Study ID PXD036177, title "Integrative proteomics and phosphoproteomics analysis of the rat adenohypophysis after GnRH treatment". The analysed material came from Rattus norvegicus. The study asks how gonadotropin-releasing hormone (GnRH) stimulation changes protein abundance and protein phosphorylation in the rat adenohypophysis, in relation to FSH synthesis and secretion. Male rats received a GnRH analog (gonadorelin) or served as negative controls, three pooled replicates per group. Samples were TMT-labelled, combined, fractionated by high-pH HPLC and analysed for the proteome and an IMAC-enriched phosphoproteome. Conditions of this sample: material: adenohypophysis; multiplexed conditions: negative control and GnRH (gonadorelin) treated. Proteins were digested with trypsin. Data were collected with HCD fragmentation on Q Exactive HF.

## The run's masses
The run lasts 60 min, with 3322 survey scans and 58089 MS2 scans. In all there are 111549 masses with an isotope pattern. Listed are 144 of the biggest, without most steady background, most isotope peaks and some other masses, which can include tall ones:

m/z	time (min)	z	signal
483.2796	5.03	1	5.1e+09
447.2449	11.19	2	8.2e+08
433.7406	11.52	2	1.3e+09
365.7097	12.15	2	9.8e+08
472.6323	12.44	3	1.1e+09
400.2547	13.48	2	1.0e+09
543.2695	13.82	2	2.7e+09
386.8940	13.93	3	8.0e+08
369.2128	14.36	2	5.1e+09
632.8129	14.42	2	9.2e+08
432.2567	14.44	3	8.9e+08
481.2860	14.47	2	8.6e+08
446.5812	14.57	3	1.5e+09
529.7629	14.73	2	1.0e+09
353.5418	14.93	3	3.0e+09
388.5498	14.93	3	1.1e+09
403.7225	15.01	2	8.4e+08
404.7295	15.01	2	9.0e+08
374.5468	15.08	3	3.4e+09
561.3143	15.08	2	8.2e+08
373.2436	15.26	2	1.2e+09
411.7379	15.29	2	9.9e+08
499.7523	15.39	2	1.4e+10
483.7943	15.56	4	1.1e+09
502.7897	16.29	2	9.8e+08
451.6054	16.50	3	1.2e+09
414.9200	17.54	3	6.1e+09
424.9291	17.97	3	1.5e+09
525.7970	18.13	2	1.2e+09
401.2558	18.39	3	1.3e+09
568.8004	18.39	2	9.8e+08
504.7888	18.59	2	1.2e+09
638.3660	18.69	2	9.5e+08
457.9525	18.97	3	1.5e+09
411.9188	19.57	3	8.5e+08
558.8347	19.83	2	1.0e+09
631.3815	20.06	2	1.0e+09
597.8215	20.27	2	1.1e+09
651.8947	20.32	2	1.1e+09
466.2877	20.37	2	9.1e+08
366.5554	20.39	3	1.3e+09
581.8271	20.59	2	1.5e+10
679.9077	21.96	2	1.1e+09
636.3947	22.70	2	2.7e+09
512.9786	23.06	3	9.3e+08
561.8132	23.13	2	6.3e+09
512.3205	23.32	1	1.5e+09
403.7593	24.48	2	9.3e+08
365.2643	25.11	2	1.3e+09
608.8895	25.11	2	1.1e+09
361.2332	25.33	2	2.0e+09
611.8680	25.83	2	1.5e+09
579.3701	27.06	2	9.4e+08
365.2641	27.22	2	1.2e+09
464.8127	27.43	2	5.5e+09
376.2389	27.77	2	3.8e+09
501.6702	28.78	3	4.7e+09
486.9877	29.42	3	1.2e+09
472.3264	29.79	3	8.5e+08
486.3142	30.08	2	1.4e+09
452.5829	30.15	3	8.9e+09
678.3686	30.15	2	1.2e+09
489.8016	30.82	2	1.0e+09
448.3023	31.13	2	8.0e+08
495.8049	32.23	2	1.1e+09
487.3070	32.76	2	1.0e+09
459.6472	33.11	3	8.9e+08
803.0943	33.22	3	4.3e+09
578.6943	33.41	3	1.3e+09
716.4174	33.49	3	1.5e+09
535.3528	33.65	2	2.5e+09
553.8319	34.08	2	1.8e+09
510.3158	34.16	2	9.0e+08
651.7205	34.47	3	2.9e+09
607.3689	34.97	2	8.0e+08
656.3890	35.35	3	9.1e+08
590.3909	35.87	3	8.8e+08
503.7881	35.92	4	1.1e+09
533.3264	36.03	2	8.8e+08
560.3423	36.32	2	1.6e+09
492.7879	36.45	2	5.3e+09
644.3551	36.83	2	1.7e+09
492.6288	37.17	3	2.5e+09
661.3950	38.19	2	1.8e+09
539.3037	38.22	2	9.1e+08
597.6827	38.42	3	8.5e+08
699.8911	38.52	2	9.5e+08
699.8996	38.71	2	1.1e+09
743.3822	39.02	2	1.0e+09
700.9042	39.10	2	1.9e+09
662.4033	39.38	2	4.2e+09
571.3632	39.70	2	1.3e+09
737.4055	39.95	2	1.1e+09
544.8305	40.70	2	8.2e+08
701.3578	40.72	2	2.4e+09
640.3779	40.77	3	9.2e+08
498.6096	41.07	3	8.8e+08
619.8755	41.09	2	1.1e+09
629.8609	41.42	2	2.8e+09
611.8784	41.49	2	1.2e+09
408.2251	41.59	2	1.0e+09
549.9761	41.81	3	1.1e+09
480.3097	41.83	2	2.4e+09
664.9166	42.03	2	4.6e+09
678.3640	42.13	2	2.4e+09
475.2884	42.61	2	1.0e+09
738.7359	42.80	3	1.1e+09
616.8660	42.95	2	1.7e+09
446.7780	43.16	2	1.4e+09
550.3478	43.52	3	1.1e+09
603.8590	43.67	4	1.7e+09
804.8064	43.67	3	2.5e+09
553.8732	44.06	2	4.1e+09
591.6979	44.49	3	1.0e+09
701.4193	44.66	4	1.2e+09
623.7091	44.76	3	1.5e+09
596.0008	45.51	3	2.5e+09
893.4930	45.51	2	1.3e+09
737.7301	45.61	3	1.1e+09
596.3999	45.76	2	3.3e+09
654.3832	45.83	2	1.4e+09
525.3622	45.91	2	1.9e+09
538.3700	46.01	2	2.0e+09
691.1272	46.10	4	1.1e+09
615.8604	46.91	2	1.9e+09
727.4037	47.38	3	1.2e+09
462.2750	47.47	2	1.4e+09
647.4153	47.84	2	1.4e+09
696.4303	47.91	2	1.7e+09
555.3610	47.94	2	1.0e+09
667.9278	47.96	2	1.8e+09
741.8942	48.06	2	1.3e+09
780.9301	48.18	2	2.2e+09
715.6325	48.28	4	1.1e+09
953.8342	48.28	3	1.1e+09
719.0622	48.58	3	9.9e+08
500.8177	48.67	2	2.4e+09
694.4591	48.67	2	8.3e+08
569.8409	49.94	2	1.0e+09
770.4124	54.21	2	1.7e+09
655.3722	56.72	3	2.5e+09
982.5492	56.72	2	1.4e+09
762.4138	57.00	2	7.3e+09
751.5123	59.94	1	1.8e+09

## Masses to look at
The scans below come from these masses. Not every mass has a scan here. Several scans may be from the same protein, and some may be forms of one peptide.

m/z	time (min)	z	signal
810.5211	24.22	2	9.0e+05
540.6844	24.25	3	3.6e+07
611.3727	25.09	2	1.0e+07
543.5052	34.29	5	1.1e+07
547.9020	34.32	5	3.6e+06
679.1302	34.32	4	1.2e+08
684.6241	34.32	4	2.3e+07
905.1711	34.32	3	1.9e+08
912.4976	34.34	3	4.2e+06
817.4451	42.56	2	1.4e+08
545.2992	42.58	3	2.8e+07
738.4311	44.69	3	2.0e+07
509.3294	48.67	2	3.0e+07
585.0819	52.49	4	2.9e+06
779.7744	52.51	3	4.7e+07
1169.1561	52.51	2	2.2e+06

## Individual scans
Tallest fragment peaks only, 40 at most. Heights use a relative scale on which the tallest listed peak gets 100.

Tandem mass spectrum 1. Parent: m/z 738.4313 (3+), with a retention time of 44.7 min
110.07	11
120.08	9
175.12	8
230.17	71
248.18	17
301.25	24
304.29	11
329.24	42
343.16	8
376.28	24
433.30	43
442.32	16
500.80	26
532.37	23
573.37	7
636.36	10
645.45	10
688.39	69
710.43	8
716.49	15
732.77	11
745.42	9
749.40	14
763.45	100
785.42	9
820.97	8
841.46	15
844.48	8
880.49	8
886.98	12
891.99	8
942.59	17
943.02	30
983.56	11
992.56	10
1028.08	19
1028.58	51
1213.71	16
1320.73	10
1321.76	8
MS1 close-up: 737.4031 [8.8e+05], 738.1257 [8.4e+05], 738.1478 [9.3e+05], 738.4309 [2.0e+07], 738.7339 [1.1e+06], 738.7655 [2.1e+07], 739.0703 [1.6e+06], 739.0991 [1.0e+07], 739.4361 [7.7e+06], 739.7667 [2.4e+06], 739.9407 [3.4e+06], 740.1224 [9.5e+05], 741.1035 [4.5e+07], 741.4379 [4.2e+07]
Matched peaks: 230.17 [cleaved tag], 301.25 [a1], 329.24 [b1], 376.28 [y1], 433.30 [y2], 442.32 [b2], 500.80 [b7++], 532.37 [y3], 573.37 [b3], 636.36 [b10++], 645.45 [y4], 688.39 [b4], 716.49 [y5], 732.77 [p-NH3+++], 745.42 [b5], 749.40 [b12++], 763.45 [y13++], 820.97 [y14++], 841.46 [b14++], 844.48 [b6], 942.59 [y7], 943.02 [y16++], 983.56 [b7-NH3], 1213.71 [y10]
Sequences that fit: {"(tmt)-VLMDGVRPSSPEALVGK(tmt)": "99%"}
From: Complement C3 (C3, P01026)

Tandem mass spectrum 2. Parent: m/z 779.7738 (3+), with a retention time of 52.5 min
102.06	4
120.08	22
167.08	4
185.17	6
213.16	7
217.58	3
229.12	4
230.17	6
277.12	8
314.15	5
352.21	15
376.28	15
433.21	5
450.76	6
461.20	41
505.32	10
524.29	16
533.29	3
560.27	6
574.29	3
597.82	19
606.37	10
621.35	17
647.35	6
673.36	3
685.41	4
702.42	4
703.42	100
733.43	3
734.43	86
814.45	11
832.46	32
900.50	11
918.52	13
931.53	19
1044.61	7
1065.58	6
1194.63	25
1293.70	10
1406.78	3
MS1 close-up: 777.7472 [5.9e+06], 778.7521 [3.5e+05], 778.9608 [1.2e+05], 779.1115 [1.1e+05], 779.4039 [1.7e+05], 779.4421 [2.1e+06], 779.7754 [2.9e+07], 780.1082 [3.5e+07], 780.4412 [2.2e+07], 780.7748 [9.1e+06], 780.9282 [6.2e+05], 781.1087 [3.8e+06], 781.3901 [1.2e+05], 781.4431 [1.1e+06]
Matched peaks: 102.06 [E immonium], 120.08 [F immonium], 185.17 [int(VL-CO)], 213.16 [int(VL)], 229.12 [int(EV)], 230.17 [cleaved tag], 277.12 [int(FE)], 352.21 [y4++], 376.28 [y1], 461.20 [int(PSFE)], 505.32 [y2], 560.27 [int(PSFEV)], 606.37 [y3], 621.35 [b3], 673.36 [int(PSFEVL)], 685.41 [y4-H2O], 703.42 [y4], 734.43 [b4], 814.45 [y5-H2O], 832.46 [y5], 900.50 [b6-H2O], 918.52 [b6], 931.53 [y6], 1044.61 [y7], 1065.58 [b7], 1194.63 [b8], 1293.70 [b9], 1406.78 [b10]
Sequences that fit: {"(tmt)-EYVLPSFEVLVEPTEK(tmt)": "99%"}
From: Complement C3 (C3, P01026)

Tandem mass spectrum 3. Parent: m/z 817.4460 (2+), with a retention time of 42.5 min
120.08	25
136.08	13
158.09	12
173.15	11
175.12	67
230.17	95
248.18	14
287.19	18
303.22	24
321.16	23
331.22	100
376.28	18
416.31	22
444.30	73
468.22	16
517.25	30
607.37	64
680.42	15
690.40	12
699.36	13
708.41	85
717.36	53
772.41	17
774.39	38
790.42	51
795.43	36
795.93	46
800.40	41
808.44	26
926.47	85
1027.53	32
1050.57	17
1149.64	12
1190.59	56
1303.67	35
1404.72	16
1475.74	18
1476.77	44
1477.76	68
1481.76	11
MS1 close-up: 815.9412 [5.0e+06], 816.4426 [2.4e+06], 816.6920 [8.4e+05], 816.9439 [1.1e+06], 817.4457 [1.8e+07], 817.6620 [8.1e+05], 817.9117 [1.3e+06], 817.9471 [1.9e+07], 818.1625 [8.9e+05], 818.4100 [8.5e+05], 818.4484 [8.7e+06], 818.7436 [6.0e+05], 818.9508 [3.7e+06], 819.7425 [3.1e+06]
Matched peaks: 120.08 [F immonium], 136.08 [Y immonium], 158.09 [y1-NH3], 175.12 [y1], 230.17 [cleaved tag], 303.22 [a1], 321.16 [y2-NH3], 331.22 [b1], 416.31 [a2], 444.30 [b2], 468.22 [y3-NH3], 607.37 [b3], 680.42 [a4], 690.40 [b4-H2O], 708.41 [b4], 772.41 [y6], 808.44 [p-H2O++], 926.47 [y8], 1027.53 [y9], 1050.57 [b8], 1149.64 [b9], 1190.59 [y10], 1303.67 [y11]
Sequences that fit: {"(tmt)-TIYTPGSTVFYR": "99%"}
From: Complement C3 (C3, P01026)

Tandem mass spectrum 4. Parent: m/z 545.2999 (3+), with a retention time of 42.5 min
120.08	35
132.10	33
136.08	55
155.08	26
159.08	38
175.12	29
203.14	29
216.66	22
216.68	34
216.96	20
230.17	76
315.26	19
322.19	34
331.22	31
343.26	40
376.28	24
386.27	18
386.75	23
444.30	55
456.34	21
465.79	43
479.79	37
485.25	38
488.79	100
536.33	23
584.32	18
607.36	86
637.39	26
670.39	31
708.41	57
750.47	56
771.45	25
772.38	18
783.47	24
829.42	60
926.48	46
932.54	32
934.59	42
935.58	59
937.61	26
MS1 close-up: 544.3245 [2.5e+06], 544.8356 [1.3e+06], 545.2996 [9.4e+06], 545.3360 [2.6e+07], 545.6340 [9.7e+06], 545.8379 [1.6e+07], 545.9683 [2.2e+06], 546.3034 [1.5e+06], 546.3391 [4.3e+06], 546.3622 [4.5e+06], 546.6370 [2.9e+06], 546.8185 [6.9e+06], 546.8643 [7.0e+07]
The same neutral mass as scan 3, at another charge and at about the same time. The peaks in common include scan 3's b1, b2, b3, b4, y1 and y8.
Matched peaks: 120.08 [F immonium], 136.08 [Y immonium], 175.12 [y1], 230.17 [cleaved tag], 331.22 [b1], 444.30 [b2], 485.25 [y3], 584.32 [y4], 607.36 [b3], 708.41 [b4], 829.42 [y7], 926.48 [y8]
Sequences that fit: {"(tmt)-TIYTPGSTVFYR": "99%"}
From: Complement C3 (C3, P01026)

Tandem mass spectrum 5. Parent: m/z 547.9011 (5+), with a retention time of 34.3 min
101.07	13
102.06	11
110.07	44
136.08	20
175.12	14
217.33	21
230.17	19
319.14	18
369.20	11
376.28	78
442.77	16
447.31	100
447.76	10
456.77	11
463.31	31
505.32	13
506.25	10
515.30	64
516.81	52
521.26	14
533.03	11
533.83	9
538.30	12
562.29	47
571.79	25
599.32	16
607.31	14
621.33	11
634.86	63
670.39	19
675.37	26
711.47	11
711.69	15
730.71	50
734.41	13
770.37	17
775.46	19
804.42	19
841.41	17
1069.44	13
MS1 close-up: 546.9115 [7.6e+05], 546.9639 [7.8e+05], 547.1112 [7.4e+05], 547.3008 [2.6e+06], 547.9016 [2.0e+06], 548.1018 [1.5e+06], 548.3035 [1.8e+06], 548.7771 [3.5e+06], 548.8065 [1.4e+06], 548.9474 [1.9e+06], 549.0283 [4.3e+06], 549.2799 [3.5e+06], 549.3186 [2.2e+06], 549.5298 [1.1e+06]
Matched peaks: 101.07 [Q immonium], 230.17 [cleaved tag], 376.28 [y1], 447.31 [y2], 505.32 [b7++], 533.83 [b8++], 599.32 [y9++], 634.86 [b10++], 670.39 [b11++], 734.41 [b12++]
Sequences that fit: {"(tmt)-RVPVVTQGSDAQALTQDDGVAK(tmt) with a sodium ion in place of a proton (+21.982 Da) (unlocalised)": "40%", "something else": "60%"}
From: Complement C3 (C3, P01026), if the peptide is right

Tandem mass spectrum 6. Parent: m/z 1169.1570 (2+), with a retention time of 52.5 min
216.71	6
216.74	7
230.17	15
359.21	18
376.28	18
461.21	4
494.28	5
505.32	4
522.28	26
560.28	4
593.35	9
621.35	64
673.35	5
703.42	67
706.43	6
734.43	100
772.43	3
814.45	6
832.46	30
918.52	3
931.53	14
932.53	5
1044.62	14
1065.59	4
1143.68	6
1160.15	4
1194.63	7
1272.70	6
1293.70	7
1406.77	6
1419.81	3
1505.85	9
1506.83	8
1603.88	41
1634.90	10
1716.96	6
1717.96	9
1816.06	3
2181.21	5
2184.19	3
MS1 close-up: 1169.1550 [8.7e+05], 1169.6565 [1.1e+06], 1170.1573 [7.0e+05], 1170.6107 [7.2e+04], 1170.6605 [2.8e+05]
The same neutral mass as scan 2, in a different charge state and at about the same time. Recurring here: that scan's b9, b10, y1, y2, y4, y5, y6 and y7.
Matched peaks: 230.17 [cleaved tag], 359.21 [b1], 376.28 [y1], 461.21 [int(PSFE)], 494.28 [a2], 505.32 [y2], 522.28 [b2], 560.28 [int(PSFEV)], 593.35 [a3], 621.35 [b3], 703.42 [y4], 706.43 [a4], 734.43 [b4], 814.45 [y5-H2O], 832.46 [y5], 918.52 [b6], 931.53 [y6], 1044.62 [y7], 1065.59 [b7], 1143.68 [y8], 1160.15 [p-H2O++], 1194.63 [b8], 1272.70 [y9], 1293.70 [b9], 1406.77 [b10], 1419.81 [y10], 1505.85 [b11], 1506.83 [y11], 1603.88 [y12], 1634.90 [b12], 1716.96 [y13], 1717.96 [y13 iso1], 1816.06 [y14]
Sequences that fit: {"(tmt)-EYVLPSFEVLVEPTEK(tmt)": "99%"}
From: Complement C3 (C3, P01026)

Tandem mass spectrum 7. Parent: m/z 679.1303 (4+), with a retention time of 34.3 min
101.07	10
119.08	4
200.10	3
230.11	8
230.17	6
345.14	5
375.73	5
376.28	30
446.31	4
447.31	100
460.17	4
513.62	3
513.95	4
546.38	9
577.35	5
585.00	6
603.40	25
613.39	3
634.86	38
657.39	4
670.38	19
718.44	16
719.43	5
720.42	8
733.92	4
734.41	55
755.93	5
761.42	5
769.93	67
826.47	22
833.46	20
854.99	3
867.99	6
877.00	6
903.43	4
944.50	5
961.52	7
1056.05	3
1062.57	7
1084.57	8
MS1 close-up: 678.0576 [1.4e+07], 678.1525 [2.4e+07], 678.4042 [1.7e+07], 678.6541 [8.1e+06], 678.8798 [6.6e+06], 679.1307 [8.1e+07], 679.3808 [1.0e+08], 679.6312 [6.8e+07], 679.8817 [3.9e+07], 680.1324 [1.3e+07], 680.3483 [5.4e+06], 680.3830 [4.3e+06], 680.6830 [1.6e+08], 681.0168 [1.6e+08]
Matched peaks: 101.07 [Q immonium], 200.10 [int(AQ)], 230.11 [int(TQ)], 230.17 [cleaved tag], 345.14 [int(TQD)], 376.28 [y1], 447.31 [y2], 460.17 [int(TQDD)], 546.38 [y3], 577.35 [b9++], 603.40 [y4], 634.86 [b10++], 670.38 [b11++], 734.41 [b12++], 761.42 [b13-NH3++], 769.93 [b13++], 826.47 [b14++], 833.46 [y6], 867.99 [b15-H2O++], 877.00 [b15++], 944.50 [y7-NH3], 961.52 [y7], 1056.05 [b18++], 1062.57 [y8], 1084.57 [b19++]
Sequences that fit: {"(tmt)-RVPVVTQGSDAQALTQDDGVAK(tmt)": "99%"}
From: Complement C3 (C3, P01026)

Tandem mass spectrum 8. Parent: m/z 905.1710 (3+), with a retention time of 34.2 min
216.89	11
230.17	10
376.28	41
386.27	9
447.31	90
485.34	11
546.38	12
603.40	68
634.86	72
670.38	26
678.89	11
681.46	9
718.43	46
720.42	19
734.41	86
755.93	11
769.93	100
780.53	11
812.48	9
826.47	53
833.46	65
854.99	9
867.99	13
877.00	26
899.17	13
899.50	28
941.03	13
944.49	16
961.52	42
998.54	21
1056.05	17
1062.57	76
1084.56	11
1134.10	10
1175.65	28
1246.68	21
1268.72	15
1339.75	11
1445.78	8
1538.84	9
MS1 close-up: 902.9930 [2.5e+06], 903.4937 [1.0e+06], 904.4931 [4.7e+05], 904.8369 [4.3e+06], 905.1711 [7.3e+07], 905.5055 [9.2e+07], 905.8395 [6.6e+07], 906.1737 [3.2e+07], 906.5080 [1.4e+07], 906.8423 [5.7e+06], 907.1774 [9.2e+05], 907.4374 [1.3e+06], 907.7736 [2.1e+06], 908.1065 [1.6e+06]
The same neutral mass as scan 7, at another charge and at about the same time. Recurring here: scan 7's b19++, y1, y2, y3, y4, y6, y7 and y8.
Matched peaks: 230.17 [cleaved tag], 376.28 [y1], 386.27 [b1], 447.31 [y2], 485.34 [b2], 546.38 [y3], 603.40 [y4], 634.86 [b10++], 670.38 [b11++], 681.46 [b4], 718.43 [y5], 734.41 [b12++], 769.93 [b13++], 780.53 [b5], 826.47 [b14++], 833.46 [y6], 867.99 [b15-H2O++], 877.00 [b15++], 899.17 [p-H2O+++], 899.50 [p-NH3+++], 941.03 [b16++], 944.49 [y7-NH3], 961.52 [y7], 998.54 [b17++], 1056.05 [b18++], 1062.57 [y8], 1084.56 [b19++], 1134.10 [b20++], 1175.65 [y9], 1246.68 [y10], 1268.72 [b10], 1339.75 [b11], 1445.78 [y12], 1538.84 [b13]
Sequences that fit: {"(tmt)-RVPVVTQGSDAQALTQDDGVAK(tmt)": "99%"}
From: Complement C3 (C3, P01026)

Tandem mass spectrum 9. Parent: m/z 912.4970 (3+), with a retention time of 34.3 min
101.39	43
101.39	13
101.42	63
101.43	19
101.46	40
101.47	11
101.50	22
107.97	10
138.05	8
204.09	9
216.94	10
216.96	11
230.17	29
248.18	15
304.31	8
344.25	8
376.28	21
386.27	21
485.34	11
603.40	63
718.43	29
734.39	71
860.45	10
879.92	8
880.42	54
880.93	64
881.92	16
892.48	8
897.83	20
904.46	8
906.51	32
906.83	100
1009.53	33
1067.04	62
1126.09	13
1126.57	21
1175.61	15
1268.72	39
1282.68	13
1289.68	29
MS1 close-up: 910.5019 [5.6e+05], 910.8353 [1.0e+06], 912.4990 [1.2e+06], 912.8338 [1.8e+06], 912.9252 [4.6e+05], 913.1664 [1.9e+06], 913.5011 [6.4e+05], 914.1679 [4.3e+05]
Matched peaks: 230.17 [cleaved tag], 376.28 [y1], 386.27 [b1], 485.34 [b2], 603.40 [y4], 718.43 [y5], 734.39 [y12++], 906.51 [p-H2O+++], 906.83 [p-NH3+++], 1009.53 [b17++], 1067.04 [b18++], 1126.09 [y20++], 1175.61 [y21++], 1268.72 [b10]
Sequences that fit: {"(tmt)-RVPVVTQGSDAQALTQDDGVAK(tmt) + a sodium ion in place of a proton (+21.982 Da) (site open)": "40%", "something else": "60%"}
From: Complement C3 (C3, P01026), if the peptide is right

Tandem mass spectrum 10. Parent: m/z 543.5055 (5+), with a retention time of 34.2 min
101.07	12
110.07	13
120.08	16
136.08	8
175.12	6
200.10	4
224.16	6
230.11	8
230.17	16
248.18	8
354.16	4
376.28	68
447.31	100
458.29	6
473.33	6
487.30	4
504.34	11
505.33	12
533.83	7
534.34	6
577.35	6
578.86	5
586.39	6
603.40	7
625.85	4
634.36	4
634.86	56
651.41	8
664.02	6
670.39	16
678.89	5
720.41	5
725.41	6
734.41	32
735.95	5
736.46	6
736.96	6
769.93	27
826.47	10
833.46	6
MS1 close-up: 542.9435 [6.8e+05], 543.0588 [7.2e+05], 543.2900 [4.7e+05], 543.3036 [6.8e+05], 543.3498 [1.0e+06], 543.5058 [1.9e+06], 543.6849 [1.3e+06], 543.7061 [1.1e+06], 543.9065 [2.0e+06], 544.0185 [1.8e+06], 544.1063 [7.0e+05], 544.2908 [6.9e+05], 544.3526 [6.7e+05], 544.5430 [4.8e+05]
The same neutral mass as scan 8, at another charge and at about the same time. The peaks in common include scan 8's b11++, b12++, b13++, b14++, y1, y2, y4 and y6.
Matched peaks: 101.07 [Q immonium], 200.10 [int(AQ)], 224.16 [y2++], 230.11 [int(TQ)], 230.17 [cleaved tag], 376.28 [y1], 447.31 [y2], 505.33 [b7++], 533.83 [b8++], 577.35 [b9++], 603.40 [y4], 625.85 [b10-H2O++], 634.86 [b10++], 670.39 [b11++], 725.41 [b12-H2O++], 734.41 [b12++], 769.93 [b13++], 826.47 [b14++], 833.46 [y6]
Sequences that fit: {"(tmt)-RVPVVTQGSDAQALTQDDGVAK(tmt)": "99%"}
From: Complement C3 (C3, P01026)

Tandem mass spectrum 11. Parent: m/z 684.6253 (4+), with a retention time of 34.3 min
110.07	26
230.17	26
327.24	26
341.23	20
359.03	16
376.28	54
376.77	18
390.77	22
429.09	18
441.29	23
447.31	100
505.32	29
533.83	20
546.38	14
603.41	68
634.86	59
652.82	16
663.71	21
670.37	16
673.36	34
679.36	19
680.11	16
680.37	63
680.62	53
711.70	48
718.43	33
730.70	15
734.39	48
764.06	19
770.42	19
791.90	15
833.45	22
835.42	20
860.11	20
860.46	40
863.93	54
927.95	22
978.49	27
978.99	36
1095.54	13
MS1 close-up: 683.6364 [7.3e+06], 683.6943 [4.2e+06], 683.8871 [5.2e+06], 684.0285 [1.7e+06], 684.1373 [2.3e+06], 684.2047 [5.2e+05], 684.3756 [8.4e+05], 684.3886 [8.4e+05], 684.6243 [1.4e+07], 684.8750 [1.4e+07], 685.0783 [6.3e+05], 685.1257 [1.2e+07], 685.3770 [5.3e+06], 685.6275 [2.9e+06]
Relative to scan 7, this peptide measures about 21.98 Da heavier. Recurring here: scan 7's b10++, b11++, y1, y2, y3 and y4. Shifted by that mass, divided by the ion's charge: scan 7's b19++ to 1095.54.
Matched peaks: 230.17 [cleaved tag], 341.23 [b4++], 376.28 [y1], 390.77 [b5++], 441.29 [b6++], 447.31 [y2], 505.32 [b7++], 533.83 [b8++], 546.38 [y3], 603.41 [y4], 634.86 [b10++], 670.37 [b11++], 680.11 [p-H2O++++], 680.37 [p-NH3++++], 680.62 [p-NH3++++ iso1], 718.43 [y5], 734.39 [y12++], 791.90 [y13++], 835.42 [y14++], 863.93 [y15++], 927.95 [y16++], 978.49 [y17++], 978.99 [y17++ iso1], 1095.54 [b19++]
Sequences that fit: {"(tmt)-RVPVVTQGSDAQALTQDDGVAK(tmt) with a sodium ion in place of a proton (+21.982 Da) (unlocalised)": "90%"}
From: Complement C3 (C3, P01026)

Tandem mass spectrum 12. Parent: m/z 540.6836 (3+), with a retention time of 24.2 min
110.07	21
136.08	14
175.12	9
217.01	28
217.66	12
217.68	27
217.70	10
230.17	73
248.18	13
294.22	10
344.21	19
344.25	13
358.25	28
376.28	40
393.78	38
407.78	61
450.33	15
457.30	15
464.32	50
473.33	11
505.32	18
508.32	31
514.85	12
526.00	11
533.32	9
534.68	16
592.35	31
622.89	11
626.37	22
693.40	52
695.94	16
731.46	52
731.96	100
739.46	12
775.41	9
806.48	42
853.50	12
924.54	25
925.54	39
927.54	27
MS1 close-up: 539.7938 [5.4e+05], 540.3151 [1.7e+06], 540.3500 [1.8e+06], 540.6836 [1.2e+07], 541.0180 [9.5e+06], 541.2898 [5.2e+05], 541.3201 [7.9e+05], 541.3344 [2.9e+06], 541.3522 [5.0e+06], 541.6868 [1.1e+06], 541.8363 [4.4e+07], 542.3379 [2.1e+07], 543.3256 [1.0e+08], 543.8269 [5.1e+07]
Matched peaks: 230.17 [cleaved tag], 294.22 [b1++], 358.25 [b2++], 376.28 [y1], 407.78 [b3++], 464.32 [b4++], 505.32 [y2], 514.85 [b5++], 534.68 [p-H2O+++], 592.35 [y3], 622.89 [b7++], 693.40 [y4], 806.48 [y5]
Sequences that fit: {"(tmt)-K(tmt)QVLTSEK(tmt)": "99%"}
From: Complement C3 (C3, P01026)

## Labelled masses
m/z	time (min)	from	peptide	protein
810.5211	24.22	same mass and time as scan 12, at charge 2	(tmt)-K(tmt)QVLTSEK(tmt)	C3
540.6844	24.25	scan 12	(tmt)-K(tmt)QVLTSEK(tmt)	C3
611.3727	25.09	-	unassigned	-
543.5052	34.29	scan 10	(tmt)-RVPVVTQGSDAQALTQDDGVAK(tmt)	C3
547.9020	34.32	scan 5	(tmt)-RVPVVTQGSDAQALTQDDGVAK(tmt) and a sodium ion in place of a proton (+21.982 Da), position not fixed by the fragments (only a guess)	C3, if the peptide is right
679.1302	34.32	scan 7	(tmt)-RVPVVTQGSDAQALTQDDGVAK(tmt)	C3
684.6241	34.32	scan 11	(tmt)-RVPVVTQGSDAQALTQDDGVAK(tmt) with a sodium ion in place of a proton (+21.982 Da) (unlocalised)	C3
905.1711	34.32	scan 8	(tmt)-RVPVVTQGSDAQALTQDDGVAK(tmt)	C3
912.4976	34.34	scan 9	(tmt)-RVPVVTQGSDAQALTQDDGVAK(tmt) with a sodium ion in place of a proton (+21.982 Da); the site is not settled (only a guess)	C3, if the peptide is right
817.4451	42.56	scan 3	(tmt)-TIYTPGSTVFYR	C3
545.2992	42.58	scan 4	(tmt)-TIYTPGSTVFYR	C3
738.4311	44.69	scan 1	(tmt)-VLMDGVRPSSPEALVGK(tmt)	C3
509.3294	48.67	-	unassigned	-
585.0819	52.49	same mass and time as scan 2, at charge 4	(tmt)-EYVLPSFEVLVEPTEK(tmt)	C3
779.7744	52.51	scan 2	(tmt)-EYVLPSFEVLVEPTEK(tmt)	C3
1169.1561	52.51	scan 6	(tmt)-EYVLPSFEVLVEPTEK(tmt)	C3

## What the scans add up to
- Scans 1, 2, 3, 4, 6, 7, 8, 10, 11 and 12: 5 peptides of Complement C3 (C3, P01026). These scans cover residues 67-74, 137-148, 226-241, 306-322 and 386-407 of its 1663 residues. Scans 5 and 9 may belong here too.